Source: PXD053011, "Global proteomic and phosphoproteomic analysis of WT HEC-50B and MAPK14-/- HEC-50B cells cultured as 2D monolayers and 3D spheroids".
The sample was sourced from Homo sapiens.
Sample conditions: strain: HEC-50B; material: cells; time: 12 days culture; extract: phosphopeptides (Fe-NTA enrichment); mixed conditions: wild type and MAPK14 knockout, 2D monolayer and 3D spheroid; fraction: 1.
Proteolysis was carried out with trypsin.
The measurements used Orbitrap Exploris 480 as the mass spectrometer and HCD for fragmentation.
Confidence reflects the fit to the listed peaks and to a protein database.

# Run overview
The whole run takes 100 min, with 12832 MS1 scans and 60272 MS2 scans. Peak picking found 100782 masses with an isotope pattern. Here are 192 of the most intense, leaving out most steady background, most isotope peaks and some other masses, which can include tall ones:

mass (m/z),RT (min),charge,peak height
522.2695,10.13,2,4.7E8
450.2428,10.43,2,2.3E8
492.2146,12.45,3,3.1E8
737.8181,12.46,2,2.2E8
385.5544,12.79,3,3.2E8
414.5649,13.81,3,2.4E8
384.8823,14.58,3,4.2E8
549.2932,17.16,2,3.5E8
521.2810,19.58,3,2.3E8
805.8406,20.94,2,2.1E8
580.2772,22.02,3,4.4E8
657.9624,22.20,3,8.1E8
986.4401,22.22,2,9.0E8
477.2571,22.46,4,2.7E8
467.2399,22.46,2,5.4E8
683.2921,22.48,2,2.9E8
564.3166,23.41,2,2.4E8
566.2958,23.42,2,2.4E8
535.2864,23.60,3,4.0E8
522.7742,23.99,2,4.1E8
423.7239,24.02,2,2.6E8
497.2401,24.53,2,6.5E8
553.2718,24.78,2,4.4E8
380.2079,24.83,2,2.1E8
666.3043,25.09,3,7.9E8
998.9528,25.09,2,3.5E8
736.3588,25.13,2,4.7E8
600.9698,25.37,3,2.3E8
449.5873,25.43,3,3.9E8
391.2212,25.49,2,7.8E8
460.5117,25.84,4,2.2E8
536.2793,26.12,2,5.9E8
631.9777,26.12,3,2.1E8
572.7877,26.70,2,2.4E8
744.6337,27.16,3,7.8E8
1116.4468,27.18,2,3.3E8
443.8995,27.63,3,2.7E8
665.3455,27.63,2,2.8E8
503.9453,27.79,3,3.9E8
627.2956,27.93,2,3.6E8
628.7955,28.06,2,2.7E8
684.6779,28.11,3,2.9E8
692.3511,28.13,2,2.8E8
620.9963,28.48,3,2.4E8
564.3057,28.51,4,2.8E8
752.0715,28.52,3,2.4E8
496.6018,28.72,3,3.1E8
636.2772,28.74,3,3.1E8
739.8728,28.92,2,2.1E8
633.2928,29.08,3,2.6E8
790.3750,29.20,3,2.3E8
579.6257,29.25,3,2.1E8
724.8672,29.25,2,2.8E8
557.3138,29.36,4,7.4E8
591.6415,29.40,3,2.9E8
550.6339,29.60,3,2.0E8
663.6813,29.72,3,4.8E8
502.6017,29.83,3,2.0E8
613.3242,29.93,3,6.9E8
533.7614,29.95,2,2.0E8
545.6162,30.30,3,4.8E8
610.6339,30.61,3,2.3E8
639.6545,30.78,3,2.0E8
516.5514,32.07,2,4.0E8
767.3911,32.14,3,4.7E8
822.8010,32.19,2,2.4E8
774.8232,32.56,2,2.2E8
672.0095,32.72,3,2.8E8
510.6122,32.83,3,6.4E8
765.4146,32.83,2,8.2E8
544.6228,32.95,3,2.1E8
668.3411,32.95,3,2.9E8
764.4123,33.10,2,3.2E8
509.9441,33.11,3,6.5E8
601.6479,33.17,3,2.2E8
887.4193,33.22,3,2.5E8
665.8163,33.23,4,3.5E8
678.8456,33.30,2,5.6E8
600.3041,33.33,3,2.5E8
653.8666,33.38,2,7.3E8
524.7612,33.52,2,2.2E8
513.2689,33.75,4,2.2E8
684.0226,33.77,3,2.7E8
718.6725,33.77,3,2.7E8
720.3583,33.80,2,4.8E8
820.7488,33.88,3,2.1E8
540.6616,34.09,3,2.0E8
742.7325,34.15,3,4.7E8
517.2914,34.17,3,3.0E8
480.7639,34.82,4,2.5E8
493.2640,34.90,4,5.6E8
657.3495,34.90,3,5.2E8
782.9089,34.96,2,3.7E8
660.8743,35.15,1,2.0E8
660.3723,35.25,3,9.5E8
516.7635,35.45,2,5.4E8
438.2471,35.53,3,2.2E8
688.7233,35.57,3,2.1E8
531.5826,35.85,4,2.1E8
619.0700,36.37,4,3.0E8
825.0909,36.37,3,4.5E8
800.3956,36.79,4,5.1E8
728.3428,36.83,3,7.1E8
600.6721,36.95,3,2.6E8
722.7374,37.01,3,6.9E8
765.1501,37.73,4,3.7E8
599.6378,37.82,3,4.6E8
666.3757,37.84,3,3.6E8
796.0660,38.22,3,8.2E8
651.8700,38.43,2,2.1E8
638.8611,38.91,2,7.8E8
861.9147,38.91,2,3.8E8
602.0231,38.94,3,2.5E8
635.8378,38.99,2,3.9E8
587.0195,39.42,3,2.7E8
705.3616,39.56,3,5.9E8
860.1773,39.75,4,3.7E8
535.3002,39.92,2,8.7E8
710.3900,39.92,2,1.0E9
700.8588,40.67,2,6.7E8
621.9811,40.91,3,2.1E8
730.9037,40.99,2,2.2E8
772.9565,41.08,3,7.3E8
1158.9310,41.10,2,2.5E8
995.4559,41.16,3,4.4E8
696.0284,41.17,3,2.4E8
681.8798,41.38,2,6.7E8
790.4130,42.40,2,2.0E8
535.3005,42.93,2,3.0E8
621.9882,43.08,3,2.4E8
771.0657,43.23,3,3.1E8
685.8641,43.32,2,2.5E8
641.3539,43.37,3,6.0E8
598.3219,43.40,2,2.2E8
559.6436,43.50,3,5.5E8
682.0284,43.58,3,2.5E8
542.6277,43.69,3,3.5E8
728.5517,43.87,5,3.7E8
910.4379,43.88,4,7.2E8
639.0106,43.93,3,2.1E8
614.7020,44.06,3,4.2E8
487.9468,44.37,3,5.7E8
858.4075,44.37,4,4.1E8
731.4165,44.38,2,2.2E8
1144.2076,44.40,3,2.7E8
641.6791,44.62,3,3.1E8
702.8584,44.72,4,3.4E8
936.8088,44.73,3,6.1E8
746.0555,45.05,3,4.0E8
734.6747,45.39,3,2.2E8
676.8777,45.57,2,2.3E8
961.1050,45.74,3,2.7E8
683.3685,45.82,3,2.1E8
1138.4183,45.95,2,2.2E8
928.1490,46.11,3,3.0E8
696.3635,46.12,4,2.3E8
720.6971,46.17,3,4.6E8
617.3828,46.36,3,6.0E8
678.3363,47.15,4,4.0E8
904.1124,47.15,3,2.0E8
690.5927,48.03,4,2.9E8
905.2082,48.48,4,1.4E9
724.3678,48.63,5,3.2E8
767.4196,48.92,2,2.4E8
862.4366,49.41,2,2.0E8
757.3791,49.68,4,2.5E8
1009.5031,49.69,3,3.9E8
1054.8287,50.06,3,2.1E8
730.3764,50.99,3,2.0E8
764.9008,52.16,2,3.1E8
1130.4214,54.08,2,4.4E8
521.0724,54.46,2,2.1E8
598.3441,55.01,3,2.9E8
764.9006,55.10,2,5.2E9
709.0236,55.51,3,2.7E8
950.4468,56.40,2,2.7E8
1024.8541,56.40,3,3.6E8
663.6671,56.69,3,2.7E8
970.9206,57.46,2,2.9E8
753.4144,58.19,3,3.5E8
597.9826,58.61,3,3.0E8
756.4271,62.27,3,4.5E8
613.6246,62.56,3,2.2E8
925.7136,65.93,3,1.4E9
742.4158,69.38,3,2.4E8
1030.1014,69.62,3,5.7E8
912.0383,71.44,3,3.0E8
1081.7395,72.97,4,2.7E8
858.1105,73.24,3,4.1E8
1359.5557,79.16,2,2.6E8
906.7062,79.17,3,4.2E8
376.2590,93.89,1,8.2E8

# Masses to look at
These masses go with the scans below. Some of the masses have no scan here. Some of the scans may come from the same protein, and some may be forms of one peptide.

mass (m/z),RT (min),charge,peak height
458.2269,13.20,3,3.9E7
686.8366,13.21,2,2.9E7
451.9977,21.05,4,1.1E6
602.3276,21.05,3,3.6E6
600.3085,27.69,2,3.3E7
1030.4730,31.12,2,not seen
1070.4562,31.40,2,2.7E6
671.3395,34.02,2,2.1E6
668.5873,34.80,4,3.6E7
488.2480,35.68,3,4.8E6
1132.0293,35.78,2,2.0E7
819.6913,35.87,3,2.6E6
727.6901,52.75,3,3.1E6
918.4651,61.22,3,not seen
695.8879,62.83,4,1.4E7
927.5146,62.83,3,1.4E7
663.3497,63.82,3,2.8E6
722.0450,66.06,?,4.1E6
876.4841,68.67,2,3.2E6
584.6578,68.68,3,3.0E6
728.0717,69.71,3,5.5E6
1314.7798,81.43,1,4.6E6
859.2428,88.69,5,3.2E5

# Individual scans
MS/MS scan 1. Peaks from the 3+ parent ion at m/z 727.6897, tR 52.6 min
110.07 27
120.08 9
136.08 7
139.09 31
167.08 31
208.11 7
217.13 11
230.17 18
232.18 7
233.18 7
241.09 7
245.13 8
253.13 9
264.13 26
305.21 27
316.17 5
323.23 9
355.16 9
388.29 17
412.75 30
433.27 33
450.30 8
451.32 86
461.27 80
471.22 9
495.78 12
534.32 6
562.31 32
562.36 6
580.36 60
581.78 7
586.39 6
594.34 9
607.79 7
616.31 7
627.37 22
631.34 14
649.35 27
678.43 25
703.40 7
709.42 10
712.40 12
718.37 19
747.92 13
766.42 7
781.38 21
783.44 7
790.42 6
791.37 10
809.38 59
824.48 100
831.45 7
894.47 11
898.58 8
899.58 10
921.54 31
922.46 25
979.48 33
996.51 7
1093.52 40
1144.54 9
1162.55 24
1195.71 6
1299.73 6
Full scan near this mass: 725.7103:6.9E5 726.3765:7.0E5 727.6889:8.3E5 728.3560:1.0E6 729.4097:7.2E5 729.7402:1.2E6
Sequence: [TMTpro]-QESC[Carbamidomethyl]LGNS[Phospho]PPFEK[TMTpro]
Estimated confidence: high
Source protein: Poly(ADP-ribose) glycohydrolase (PARG, Q86W56)
Peak assignments:
120.08 immonium F
217.13 internal PF-CO
245.13 internal PF
305.21 intact tag
412.75 y(4)++
433.27 b(1)+
451.32 y(1)+
461.27 y(5)++
471.22 internal PPFE
495.78 y(6)-H3PO4++
534.32 a(2)+
562.31 b(2)+
580.36 y(2)+
631.34 b(3)-H2O+
649.35 b(3)+
709.42 y(3)-H2O+
781.38 a(4)+
791.37 b(4)-H2O+
809.38 b(4)+
824.48 y(4)+
894.47 a(5)+
921.54 y(5)+
922.46 b(5)+
979.48 b(6)+
1093.52 b(7)+
1162.55 b(8)-H3PO4+

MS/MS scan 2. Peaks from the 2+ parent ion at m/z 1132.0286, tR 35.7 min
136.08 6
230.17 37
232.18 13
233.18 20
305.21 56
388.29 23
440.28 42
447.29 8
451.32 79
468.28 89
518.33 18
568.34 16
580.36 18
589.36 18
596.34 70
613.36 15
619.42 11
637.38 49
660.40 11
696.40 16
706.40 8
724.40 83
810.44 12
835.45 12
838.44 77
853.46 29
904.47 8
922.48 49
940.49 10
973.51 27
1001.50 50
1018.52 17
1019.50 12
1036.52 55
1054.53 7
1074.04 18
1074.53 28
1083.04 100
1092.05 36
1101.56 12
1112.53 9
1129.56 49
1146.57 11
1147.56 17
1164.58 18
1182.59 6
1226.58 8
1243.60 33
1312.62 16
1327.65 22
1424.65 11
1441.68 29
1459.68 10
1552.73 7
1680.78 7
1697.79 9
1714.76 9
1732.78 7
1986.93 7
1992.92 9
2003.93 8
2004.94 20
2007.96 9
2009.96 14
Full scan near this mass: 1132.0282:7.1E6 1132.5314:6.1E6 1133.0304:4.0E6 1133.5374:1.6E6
Sequence: [TMTpro]-YQQNYQNS[Phospho]ESGEK[TMTpro]
Estimated confidence: low
Competing matches: [TMTpro]-YQQNYQNSES[Phospho]GEK[TMTpro] [low]
The peaks do not settle the modification site.
Source protein: Y-box-binding protein 1 (YBX1, P67809)
Peak assignments for the leading candidate:
136.08 immonium Y
305.21 intact tag
440.28 a(1)+
451.32 y(1)+
468.28 b(1)+
568.34 a(2)+
580.36 y(2)+
596.34 b(2)+
637.38 y(3)+
696.40 a(3)+
706.40 y(4)-H2O+
810.44 a(4)+
835.45 y(5)-H2O+
838.44 b(4)+
853.46 y(5)+
922.48 y(6)-H3PO4+
973.51 a(5)+
1001.50 b(5)+
1036.52 y(7)-H3PO4+
1083.04 prec-H3PO4++
1101.56 a(6)+
1112.53 b(6)-NH3+
1129.56 b(6)+
1164.58 y(8)-H3PO4+
1226.58 b(7)-NH3+
1243.60 b(7)+
1312.62 b(8)-H3PO4+
1327.65 y(9)-H3PO4+
1441.68 b(9)-H3PO4+
1714.76 b(12)-H3PO4+

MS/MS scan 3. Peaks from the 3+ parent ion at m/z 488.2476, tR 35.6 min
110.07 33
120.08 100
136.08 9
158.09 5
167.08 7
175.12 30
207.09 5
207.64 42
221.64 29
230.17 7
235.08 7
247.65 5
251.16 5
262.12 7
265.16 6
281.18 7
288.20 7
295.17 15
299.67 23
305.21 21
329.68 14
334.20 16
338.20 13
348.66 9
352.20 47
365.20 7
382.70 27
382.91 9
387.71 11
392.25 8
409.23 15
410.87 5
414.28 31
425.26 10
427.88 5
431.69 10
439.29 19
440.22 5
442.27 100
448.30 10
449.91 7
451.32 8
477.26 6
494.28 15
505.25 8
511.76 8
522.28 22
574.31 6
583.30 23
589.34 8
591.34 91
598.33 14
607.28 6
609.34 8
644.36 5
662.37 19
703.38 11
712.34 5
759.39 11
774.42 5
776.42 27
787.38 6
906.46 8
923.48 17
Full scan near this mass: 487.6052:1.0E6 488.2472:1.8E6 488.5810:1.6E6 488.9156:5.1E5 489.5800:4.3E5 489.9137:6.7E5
Sequence: [TMTpro]-HFNAPS[Phospho]HIR
Estimated confidence: high
Source protein: Large ribosomal subunit protein uL24 (RPL26, P61254)
Peak assignments:
110.07 immonium H
120.08 immonium F
158.09 y(1)-NH3+
175.12 y(1)+
221.64 b(1)++
247.65 y(4)-H3PO4++
262.12 internal FN
288.20 y(2)+
295.17 b(2)++
305.21 intact tag
352.20 b(3)++
387.71 b(4)++
414.28 a(1)+
425.26 y(3)+
442.27 b(1)+
494.28 y(4)-H3PO4+
589.34 b(2)+
591.34 y(5)-H3PO4+
662.37 y(6)-H3PO4+
703.38 b(3)+
774.42 b(4)+
776.42 y(7)-H3PO4+
923.48 y(8)-H3PO4+

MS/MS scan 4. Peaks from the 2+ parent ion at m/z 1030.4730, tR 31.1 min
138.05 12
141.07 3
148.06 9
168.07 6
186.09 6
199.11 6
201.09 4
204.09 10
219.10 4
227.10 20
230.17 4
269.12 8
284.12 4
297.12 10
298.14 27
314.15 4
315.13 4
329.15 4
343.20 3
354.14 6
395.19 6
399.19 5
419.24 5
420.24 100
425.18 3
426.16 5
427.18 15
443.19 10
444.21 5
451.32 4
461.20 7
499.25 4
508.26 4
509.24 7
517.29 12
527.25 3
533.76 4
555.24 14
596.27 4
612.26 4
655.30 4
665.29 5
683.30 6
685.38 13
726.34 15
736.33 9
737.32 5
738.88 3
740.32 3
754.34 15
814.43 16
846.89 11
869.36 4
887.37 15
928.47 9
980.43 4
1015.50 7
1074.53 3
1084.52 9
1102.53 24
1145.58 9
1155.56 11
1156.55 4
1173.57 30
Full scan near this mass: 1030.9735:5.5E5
Sequence: [TMTpro]-DPPAENSSAPEAEQGGAE
Estimated confidence: high
Source protein: Y-box-binding protein 1 (YBX1, P67809)
Peak assignments:
148.06 y(1)+
186.09 internal QG
199.11 internal PE-CO
201.09 y(2)-H2O+
219.10 y(2)+
227.10 internal PE
298.14 internal PAE
314.15 internal QGGA
315.13 y(4)-H2O+
329.15 internal AEQ
395.19 internal PPAE
420.24 b(1)+
427.18 internal PEAE
443.19 y(5)-H2O+
461.20 y(5)+
509.24 internal PPAEN
517.29 b(2)+
555.24 internal PEAEQ
596.27 internal PPAENS
612.26 internal PEAEQG
685.38 b(4)+
814.43 b(5)+
869.36 y(9)-H2O+
887.37 y(9)+
928.47 b(6)+
1015.50 b(7)+
1074.53 a(8)+
1084.52 b(8)-H2O+
1102.53 b(8)+
1145.58 a(9)+
1155.56 b(9)-H2O+
1156.55 b(9)-NH3+
1173.57 b(9)+

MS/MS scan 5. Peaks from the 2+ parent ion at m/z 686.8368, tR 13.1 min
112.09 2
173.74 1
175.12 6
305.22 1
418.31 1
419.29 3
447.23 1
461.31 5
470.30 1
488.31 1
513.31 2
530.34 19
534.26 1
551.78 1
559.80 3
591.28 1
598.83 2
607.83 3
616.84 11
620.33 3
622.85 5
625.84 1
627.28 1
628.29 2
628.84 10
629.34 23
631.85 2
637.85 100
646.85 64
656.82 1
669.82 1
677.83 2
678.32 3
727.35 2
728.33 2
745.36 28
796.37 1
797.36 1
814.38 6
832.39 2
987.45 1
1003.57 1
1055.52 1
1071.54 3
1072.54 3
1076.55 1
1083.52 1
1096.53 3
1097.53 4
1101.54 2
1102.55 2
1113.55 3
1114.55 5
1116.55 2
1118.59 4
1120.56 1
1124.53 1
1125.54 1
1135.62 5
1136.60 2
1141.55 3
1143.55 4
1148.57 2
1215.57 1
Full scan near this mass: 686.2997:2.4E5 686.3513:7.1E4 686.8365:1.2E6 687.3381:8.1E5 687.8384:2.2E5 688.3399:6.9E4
Sequence: [TMTpro]-RS[Phospho]PGGSGGASR
Estimated confidence: high
Source protein: Endoplasmic reticulum metallopeptidase 1 (ERMP1, Q7Z2K6)
Peak assignments:
112.09 immonium R-NH3
175.12 y(1)+
305.22 intact tag
447.23 y(5)+
461.31 b(1)+
530.34 b(2)-H3PO4+
534.26 y(6)+
591.28 y(7)+
637.85 prec-H3PO4++
677.83 prec-H2O++
678.32 prec-NH3++
727.35 y(9)-H2O+
728.33 y(9)-NH3+
745.36 y(9)+
814.38 y(10)-H3PO4+

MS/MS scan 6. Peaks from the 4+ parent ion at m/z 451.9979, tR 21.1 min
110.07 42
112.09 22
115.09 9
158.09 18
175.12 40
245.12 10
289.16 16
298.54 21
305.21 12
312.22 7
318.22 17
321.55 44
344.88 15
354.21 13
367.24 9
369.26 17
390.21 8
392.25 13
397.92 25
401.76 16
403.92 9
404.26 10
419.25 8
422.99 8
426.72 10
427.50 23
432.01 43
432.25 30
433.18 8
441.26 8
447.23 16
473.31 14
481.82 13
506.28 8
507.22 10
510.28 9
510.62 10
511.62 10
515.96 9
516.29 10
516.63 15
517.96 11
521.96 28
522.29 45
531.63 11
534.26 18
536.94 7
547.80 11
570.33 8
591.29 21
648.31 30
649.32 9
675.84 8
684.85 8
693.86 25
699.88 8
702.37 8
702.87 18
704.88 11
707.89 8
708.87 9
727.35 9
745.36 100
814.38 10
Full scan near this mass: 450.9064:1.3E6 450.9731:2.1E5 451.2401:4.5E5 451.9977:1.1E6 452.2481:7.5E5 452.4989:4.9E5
Against scan 5, this peptide measures about 432.30 Da heavier. Recurring here: scan 5's y(1)+, y(5)+, y(6)+, y(7)+ and y(9)+.
Sequence: [TMTpro]-K[TMTpro]RS[Phospho]PGGSGGASR
Estimated confidence: high
Source protein: Endoplasmic reticulum metallopeptidase 1 (ERMP1, Q7Z2K6)
Peak assignments:
112.09 immonium R-NH3
158.09 y(1)-NH3+
175.12 y(1)+
245.12 y(2)-NH3+
298.54 b(2)+++
305.21 intact tag
354.21 b(3)+++
369.26 b(1)++
390.21 y(4)+
427.50 prec-H3PO4++++
447.23 y(5)+
481.82 b(3)-H3PO4++
522.29 b(3)-NH3++
534.26 y(6)+
570.33 b(4)-H2O++
591.29 y(7)+
648.31 y(8)+
699.88 b(8)-NH3++
727.35 y(9)-H2O+
745.36 y(9)+
814.38 y(10)-H3PO4+

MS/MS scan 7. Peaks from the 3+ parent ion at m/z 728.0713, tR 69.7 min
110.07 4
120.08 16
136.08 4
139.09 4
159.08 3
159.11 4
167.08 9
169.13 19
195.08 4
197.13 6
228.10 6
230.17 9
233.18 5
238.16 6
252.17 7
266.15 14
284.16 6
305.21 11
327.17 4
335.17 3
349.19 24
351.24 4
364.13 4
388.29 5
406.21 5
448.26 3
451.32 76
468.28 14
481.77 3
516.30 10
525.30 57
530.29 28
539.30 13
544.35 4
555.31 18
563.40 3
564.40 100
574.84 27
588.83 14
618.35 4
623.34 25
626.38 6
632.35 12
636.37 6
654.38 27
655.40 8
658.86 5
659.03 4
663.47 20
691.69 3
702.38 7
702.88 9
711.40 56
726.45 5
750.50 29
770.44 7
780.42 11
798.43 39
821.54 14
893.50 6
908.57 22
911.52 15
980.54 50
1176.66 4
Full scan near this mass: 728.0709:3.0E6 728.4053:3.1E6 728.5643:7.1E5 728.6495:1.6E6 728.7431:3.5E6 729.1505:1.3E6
Sequence: [TMTpro]-YSVGSLS[Phospho]PVSASVLK[TMTpro]
Estimated confidence: high
Source protein: Protein DBF4 homolog A (DBF4, Q9UBU7)
Peak assignments:
136.08 immonium Y
159.08 internal SA
169.13 internal PV-CO
197.13 internal PV
266.15 internal PVS-H2O
284.16 internal PVS
305.21 intact tag
364.13 internal S[Phospho]PV
451.32 y(1)+
468.28 b(1)+
555.31 b(2)+
564.40 y(2)+
626.38 a(3)+
636.37 b(3)-H2O+
654.38 b(3)+
663.47 y(3)+
711.40 b(4)+
750.50 y(4)+
770.44 a(5)+
780.42 b(5)-H2O+
798.43 b(5)+
821.54 y(5)+
893.50 b(6)-H2O+
908.57 y(6)+
911.52 b(6)+
980.54 b(7)-H3PO4+
1176.66 b(9)-H3PO4+

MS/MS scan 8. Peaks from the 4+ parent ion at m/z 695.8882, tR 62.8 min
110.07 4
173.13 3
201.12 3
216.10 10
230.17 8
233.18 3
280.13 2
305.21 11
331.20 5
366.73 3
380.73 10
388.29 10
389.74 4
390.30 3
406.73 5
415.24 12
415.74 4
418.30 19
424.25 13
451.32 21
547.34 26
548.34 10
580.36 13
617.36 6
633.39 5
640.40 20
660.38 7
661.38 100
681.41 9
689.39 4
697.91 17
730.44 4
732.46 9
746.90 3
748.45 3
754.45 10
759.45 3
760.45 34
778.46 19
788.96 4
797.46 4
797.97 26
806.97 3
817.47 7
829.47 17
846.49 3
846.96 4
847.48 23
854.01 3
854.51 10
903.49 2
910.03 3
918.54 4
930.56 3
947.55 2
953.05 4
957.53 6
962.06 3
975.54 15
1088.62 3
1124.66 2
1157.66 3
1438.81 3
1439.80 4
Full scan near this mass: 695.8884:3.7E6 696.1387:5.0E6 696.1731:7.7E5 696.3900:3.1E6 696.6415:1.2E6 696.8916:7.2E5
Sequence: [TMTpro]-LENVSQLSLDK[TMTpro]S[Phospho]PTEK[TMTpro]
Estimated confidence: high
Source protein: Poly(ADP-ribose) glycohydrolase (PARG, Q86W56)
Peak assignments:
173.13 internal LS-CO
201.12 internal LS
216.10 internal SQ
305.21 intact tag
380.73 y(4)-H2O++
389.74 y(4)++
390.30 a(1)+
418.30 b(1)+
424.25 y(5)-H3PO4++
451.32 y(1)+
547.34 b(2)+
548.34 internal DK[TMTpro]
580.36 y(2)+
633.39 a(3)+
640.40 y(6)-H3PO4++
661.38 b(3)+
681.41 y(3)+
689.39 y(6)++
697.91 y(7)-H3PO4++
732.46 a(4)+
746.90 y(7)++
748.45 internal SLDK[TMTpro]
754.45 y(8)-H3PO4++
760.45 b(4)+
778.46 y(4)+
797.97 y(9)-H3PO4++
829.47 b(5)-H2O+
846.96 y(9)++
847.48 b(5)+
854.51 y(10)-H3PO4++
903.49 y(10)++
910.03 b(11)-NH3++
918.54 b(11)++
947.55 a(6)+
953.05 b(12)-H3PO4++
957.53 b(6)-H2O+
962.06 y(12)-H3PO4++
975.54 b(6)+
1088.62 b(7)+

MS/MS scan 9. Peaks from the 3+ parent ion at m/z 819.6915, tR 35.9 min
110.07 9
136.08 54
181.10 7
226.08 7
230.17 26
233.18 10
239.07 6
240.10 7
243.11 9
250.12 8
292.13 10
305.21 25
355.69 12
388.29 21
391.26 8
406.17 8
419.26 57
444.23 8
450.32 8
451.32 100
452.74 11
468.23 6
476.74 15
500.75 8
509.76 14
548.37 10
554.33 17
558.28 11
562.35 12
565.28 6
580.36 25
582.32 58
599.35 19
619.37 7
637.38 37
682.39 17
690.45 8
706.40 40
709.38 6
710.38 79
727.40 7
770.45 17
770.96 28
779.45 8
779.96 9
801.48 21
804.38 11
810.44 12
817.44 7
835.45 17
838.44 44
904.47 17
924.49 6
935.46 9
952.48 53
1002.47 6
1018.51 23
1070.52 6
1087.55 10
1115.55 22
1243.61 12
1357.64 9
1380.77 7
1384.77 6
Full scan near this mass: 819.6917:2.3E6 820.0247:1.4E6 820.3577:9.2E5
Sequence: [TMTpro]-NYQQNYQNS[Phospho]ES[Phospho]GEK[TMTpro]
Estimated confidence: high
Source protein: Y-box-binding protein 1 (YBX1, P67809)
Peak assignments:
136.08 immonium Y
243.11 internal QN
292.13 internal YQ
305.21 intact tag
391.26 a(1)+
406.17 internal QNY
419.26 b(1)+
451.32 y(1)+
554.33 a(2)+
562.35 y(2)-H2O+
580.36 y(2)+
582.32 b(2)+
619.37 y(3)-H2O+
637.38 y(3)+
682.39 a(3)+
706.40 y(4)-H3PO4+
710.38 b(3)+
804.38 y(4)+
810.44 a(4)+
835.45 y(5)-H3PO4+
838.44 b(4)+
924.49 a(5)+
935.46 b(5)-NH3+
952.48 b(5)+
1087.55 a(6)+
1115.55 b(6)+
1243.61 b(7)+
1357.64 b(8)+

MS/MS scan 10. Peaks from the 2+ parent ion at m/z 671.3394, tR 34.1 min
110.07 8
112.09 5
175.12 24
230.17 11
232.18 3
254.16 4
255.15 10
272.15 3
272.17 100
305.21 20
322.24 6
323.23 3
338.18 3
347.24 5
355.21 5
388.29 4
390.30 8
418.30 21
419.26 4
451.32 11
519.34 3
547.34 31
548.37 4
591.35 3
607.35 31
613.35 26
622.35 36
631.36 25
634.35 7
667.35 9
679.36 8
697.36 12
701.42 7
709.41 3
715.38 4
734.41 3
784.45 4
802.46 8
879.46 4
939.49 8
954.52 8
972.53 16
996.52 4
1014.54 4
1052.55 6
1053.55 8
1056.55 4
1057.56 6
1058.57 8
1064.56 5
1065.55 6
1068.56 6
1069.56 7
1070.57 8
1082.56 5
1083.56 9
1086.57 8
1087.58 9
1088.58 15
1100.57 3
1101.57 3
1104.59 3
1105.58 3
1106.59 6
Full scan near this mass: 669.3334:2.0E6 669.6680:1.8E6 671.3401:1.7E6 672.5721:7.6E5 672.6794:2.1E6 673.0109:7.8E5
Sequence: [TMTpro]-IEPGTST[Phospho]PR
Estimated confidence: high
Source protein: Ras-specific guanine nucleotide-releasing factor RalGPS2 (RALGPS2, Q86X27)
Peak assignments:
112.09 immonium R-NH3
175.12 y(1)+
254.16 y(2)-H2O+
255.15 y(2)-NH3+
272.17 y(2)+
305.21 intact tag
355.21 y(3)-H3PO4+
390.30 a(1)+
418.30 b(1)+
519.34 a(2)+
547.34 b(2)+
622.35 prec-H3PO4++
697.36 y(7)-H3PO4+
701.42 b(4)+
784.45 b(5)-H2O+
802.46 b(5)+
972.53 b(7)-H3PO4+

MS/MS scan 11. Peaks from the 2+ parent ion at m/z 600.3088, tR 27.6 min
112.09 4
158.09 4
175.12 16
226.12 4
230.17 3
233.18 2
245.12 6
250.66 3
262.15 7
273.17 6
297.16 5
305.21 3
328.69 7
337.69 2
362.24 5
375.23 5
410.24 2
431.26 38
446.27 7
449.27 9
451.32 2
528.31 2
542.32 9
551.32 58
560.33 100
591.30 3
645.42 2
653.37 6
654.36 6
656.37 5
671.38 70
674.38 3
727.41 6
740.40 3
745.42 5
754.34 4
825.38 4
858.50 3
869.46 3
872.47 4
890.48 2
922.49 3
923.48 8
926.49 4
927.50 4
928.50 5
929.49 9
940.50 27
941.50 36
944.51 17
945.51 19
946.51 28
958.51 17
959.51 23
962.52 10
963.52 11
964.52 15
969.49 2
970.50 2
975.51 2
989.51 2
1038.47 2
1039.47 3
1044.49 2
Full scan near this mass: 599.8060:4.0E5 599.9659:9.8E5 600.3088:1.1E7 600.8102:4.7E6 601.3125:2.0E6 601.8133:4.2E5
Sequence: [TMTpro]-GS[Phospho]PQAISR
Estimated confidence: high
Source protein: Protein ELYS (AHCTF1, Q8WYP5)
Peak assignments:
112.09 immonium R-NH3
158.09 y(1)-NH3+
175.12 y(1)+
245.12 y(2)-NH3+
262.15 y(2)+
297.16 internal PQA
305.21 intact tag
362.24 b(1)+
375.23 y(3)+
410.24 internal PQAI
431.26 b(2)-H3PO4+
446.27 y(4)+
528.31 b(3)-H3PO4+
551.32 prec-H3PO4++
591.30 prec-H2O++
653.37 y(6)-H2O+
654.36 y(6)-NH3+
656.37 b(4)-H3PO4+
671.38 y(6)+
727.41 b(5)-H3PO4+
740.40 y(7)-H3PO4+
754.34 b(4)+
825.38 b(5)+

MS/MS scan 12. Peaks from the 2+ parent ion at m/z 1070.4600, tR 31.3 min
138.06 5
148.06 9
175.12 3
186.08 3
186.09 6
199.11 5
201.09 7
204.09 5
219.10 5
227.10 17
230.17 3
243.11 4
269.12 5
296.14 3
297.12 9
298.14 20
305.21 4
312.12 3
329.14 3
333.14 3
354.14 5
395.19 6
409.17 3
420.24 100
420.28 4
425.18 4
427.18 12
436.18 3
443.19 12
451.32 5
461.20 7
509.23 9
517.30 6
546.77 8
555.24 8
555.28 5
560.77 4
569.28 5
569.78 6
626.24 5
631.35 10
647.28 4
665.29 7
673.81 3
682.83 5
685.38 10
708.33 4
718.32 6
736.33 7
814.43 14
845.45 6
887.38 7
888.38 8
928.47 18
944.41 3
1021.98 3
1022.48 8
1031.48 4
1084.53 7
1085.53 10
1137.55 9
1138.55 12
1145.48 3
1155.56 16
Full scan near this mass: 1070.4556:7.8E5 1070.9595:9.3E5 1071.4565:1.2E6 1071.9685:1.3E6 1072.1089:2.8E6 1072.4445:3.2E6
Against scan 4, the neutral mass is about 79.97 Da heavier. Recurring here: that scan's b(2)+, b(4)+, b(5)+, b(6)+, y(1)+, y(2)+, y(5)+ and y(9)+.
Sequence: [TMTpro]-DPPAENSS[Phospho]APEAEQGGAE
Estimated confidence: low
Competing matches: [TMTpro]-DPPAENS[Phospho]SAPEAEQGGAE [low]
The peaks do not settle the modification site.
Source protein: Y-box-binding protein 1 (YBX1, P67809)
Peak assignments for the leading candidate:
148.06 y(1)+
186.09 internal QG
199.11 internal PE-CO
201.09 y(2)-H2O+
219.10 y(2)+
227.10 internal PE
243.11 internal QGG
298.14 internal PAE
305.21 intact tag
329.14 internal AEQ
333.14 y(4)+
395.19 internal PPAE
420.24 b(1)+
427.18 internal PEAE
443.19 y(5)-H2O+
461.20 y(5)+
509.23 internal PPAEN
517.30 b(2)+
555.24 internal PEAEQ
685.38 b(4)+
814.43 b(5)+
887.38 y(9)+
928.47 b(6)+
1084.53 b(8)-H3PO4+
1155.56 b(9)-H3PO4+

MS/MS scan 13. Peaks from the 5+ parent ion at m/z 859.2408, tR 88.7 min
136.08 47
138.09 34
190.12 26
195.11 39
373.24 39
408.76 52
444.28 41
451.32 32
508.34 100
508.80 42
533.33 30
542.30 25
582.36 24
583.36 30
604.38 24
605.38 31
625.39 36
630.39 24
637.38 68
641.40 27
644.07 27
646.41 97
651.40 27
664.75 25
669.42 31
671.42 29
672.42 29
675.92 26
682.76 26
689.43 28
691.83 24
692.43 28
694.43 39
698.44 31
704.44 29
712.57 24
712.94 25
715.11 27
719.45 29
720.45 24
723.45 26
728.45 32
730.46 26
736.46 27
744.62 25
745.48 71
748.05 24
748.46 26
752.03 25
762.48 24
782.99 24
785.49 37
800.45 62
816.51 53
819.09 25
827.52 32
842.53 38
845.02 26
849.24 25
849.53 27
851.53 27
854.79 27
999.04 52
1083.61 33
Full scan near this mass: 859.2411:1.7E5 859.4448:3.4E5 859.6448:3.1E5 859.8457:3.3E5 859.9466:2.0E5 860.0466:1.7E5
Sequence: [TMTpro]-DLLVAAEAFSELNHLS[Phospho]PVQGTEASLC[Carbamidomethyl]APSVYEGK[TMTpro] at M+1
Estimated confidence: low
Competing matches: [TMTpro]-DLLVAAEAFS[Phospho]ELNHLSPVQGTEASLC[Carbamidomethyl]APSVYEGK[TMTpro] at M+1 [very low]
The peaks do not settle the modification site.
Source protein: Protein ELYS (AHCTF1, Q8WYP5)
Peak assignments for the leading candidate:
136.08 immonium Y
451.32 y(1)+
508.34 y(2)+
533.33 b(2)+
542.30 y(7)++
637.38 y(3)+
646.41 b(3)+
745.48 b(4)+
800.45 y(4)+
816.51 b(5)+
999.04 b(16)-H3PO4++
1083.61 y(7)+

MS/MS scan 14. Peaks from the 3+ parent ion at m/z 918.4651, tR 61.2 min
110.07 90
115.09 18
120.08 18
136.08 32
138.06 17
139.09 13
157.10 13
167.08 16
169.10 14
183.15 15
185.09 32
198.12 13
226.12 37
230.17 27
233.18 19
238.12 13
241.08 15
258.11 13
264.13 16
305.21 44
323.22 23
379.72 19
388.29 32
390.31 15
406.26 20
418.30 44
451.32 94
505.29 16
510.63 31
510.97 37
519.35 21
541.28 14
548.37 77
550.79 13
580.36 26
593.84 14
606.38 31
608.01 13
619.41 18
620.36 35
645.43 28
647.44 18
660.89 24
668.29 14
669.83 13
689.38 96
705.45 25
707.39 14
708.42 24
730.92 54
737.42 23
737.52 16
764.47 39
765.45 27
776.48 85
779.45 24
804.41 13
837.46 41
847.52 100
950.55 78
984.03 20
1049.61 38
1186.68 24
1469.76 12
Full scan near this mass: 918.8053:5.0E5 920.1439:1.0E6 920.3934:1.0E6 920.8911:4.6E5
Sequence: [TMTpro]-ISDS[Phospho]PPDTQEIHVIEQEK[TMTpro]
Estimated confidence: fairly high
Competing matches: [TMTpro]-ISDSPPDT[Phospho]QEIHVIEQEK[TMTpro] [very low]
The peaks do not settle the modification site.
Source protein: Protein ELYS (AHCTF1, Q8WYP5)
Peak assignments for the leading candidate:
110.07 immonium H
305.21 intact tag
390.31 a(1)+
418.30 b(1)+
451.32 y(1)+
580.36 y(2)+
593.84 y(7)++
620.36 b(3)+
668.29 internal PPDTQE
689.38 b(4)-H3PO4+
708.42 y(3)+
837.46 y(4)+
950.55 y(5)+
984.03 y(14)++
1049.61 y(6)+
1186.68 y(7)+

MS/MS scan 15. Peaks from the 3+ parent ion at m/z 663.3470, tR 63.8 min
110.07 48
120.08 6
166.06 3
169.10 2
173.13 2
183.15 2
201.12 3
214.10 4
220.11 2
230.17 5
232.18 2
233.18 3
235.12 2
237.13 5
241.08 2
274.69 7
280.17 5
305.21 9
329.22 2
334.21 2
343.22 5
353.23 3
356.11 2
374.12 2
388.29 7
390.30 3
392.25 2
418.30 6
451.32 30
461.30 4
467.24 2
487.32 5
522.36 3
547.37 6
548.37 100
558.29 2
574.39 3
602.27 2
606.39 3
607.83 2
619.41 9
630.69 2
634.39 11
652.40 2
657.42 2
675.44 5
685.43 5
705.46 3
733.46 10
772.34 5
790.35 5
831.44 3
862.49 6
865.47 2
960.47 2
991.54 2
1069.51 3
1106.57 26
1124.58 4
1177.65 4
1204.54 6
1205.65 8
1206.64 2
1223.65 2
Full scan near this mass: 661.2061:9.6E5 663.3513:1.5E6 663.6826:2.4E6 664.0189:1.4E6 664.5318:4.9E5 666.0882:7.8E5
Sequence: [TMTpro]-IS[Phospho]FVEEDVHPK[TMTpro]
Estimated confidence: fairly high
Source protein: Protein ELYS (AHCTF1, Q8WYP5)
Peak assignments:
110.07 immonium H
120.08 immonium F
235.12 internal HP
237.13 internal VH
274.69 y(2)++
305.21 intact tag
343.22 y(3)++
356.11 internal EED-H2O
374.12 internal EED
390.30 a(1)+
418.30 b(1)+
451.32 y(1)+
487.32 b(2)-H3PO4+
548.37 y(2)+
630.69 prec-H3PO4+++
634.39 b(3)-H3PO4+
685.43 y(3)+
733.46 b(4)-H3PO4+
831.44 b(4)+
862.49 b(5)-H3PO4+
960.47 b(5)+
991.54 b(6)-H3PO4+
1106.57 b(7)-H3PO4+
1204.54 b(7)+

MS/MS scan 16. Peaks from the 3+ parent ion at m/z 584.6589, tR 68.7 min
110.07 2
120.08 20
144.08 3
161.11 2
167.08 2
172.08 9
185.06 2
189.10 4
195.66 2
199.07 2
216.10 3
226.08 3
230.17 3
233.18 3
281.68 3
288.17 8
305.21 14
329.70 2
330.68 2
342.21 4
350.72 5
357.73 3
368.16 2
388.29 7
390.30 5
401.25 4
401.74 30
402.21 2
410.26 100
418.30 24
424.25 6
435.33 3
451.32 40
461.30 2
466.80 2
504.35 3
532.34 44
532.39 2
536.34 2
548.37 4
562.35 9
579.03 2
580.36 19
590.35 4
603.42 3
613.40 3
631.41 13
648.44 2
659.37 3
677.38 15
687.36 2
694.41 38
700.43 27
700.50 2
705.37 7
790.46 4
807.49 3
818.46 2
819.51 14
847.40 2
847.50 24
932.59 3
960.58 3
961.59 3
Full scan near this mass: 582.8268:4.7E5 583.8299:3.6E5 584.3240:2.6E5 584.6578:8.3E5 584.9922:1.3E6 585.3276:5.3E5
Sequence: [TMTpro]-LNVS[Phospho]FINEK[TMTpro]
Estimated confidence: high
Source protein: Choline-phosphate cytidylyltransferase A (PCYT1A, P49585) (or a close relative)
Peak assignments:
120.08 immonium F
281.68 y(2)-H2O++
305.21 intact tag
390.30 a(1)+
418.30 b(1)+
451.32 y(1)+
504.35 a(2)+
532.34 b(2)+
562.35 y(2)-H2O+
580.36 y(2)+
603.42 a(3)+
613.40 b(3)-H2O+
631.41 b(3)+
677.38 y(3)-NH3+
694.41 y(3)+
700.43 b(4)-H3PO4+
790.46 y(4)-NH3+
807.49 y(4)+
847.50 b(5)-H3PO4+
960.58 b(6)-H3PO4+
961.59 b(6)-H3PO4+ iso1

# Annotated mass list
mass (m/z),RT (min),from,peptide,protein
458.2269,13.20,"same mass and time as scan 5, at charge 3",[TMTpro]-RS[Phospho]PGGSGGASR,ERMP1
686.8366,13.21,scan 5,[TMTpro]-RS[Phospho]PGGSGGASR,ERMP1
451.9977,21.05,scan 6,[TMTpro]-K[TMTpro]RS[Phospho]PGGSGGASR,ERMP1
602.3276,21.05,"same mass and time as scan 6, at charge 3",[TMTpro]-K[TMTpro]RS[Phospho]PGGSGGASR,ERMP1
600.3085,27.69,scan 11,[TMTpro]-GS[Phospho]PQAISR,AHCTF1
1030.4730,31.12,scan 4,[TMTpro]-DPPAENSSAPEAEQGGAE,YBX1
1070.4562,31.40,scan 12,[TMTpro]-DPPAENSS[Phospho]APEAEQGGAE (site uncertain),YBX1
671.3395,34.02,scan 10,[TMTpro]-IEPGTST[Phospho]PR,RALGPS2
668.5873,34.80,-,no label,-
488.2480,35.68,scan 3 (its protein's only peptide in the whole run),[TMTpro]-HFNAPS[Phospho]HIR,RPL26 (rests on one peptide)
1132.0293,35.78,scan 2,[TMTpro]-YQQNYQNS[Phospho]ESGEK[TMTpro] (site uncertain),YBX1
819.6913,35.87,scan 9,[TMTpro]-NYQQNYQNS[Phospho]ES[Phospho]GEK[TMTpro],YBX1
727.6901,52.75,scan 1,[TMTpro]-QESC[Carbamidomethyl]LGNS[Phospho]PPFEK[TMTpro],PARG
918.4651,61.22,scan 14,[TMTpro]-ISDS[Phospho]PPDTQEIHVIEQEK[TMTpro] (site uncertain),AHCTF1
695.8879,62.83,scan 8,[TMTpro]-LENVSQLSLDK[TMTpro]S[Phospho]PTEK[TMTpro],PARG
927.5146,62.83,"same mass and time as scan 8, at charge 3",[TMTpro]-LENVSQLSLDK[TMTpro]S[Phospho]PTEK[TMTpro],PARG
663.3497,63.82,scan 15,[TMTpro]-IS[Phospho]FVEEDVHPK[TMTpro],AHCTF1
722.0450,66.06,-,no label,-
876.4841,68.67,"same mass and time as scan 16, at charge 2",[TMTpro]-LNVS[Phospho]FINEK[TMTpro],PCYT1A (or a close relative)
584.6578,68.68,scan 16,[TMTpro]-LNVS[Phospho]FINEK[TMTpro],PCYT1A (or a close relative)
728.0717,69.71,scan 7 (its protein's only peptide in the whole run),[TMTpro]-YSVGSLS[Phospho]PVSASVLK[TMTpro],DBF4 (rests on one peptide)
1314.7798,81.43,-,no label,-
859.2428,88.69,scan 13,[TMTpro]-DLLVAAEAFSELNHLS[Phospho]PVQGTEASLC[Carbamidomethyl]APSVYEGK[TMTpro] at M+1 (site uncertain),AHCTF1

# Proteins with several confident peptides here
- Scans 1 and 8: 2 peptides of Poly(ADP-ribose) glycohydrolase (PARG, Q86W56). These scans cover residues 126-141 and 284-296 of its 976 residues.
- Scans 2, 4, 9 and 12: 3 peptides of Y-box-binding protein 1 (YBX1, P67809). These scans cover residues 157-170 and 307-324 of its 324 residues.
- Scans 5 and 6: 2 peptides of Endoplasmic reticulum metallopeptidase 1 (ERMP1, Q7Z2K6). These scans cover residues 51-62 of its 904 residues.
- Scans 11, 13, 14 and 15: 4 peptides of Protein ELYS (AHCTF1, Q8WYP5). These scans cover residues 1159-1166, 1231-1241, 1387-1420 and 1510-1527 of its 2266 residues.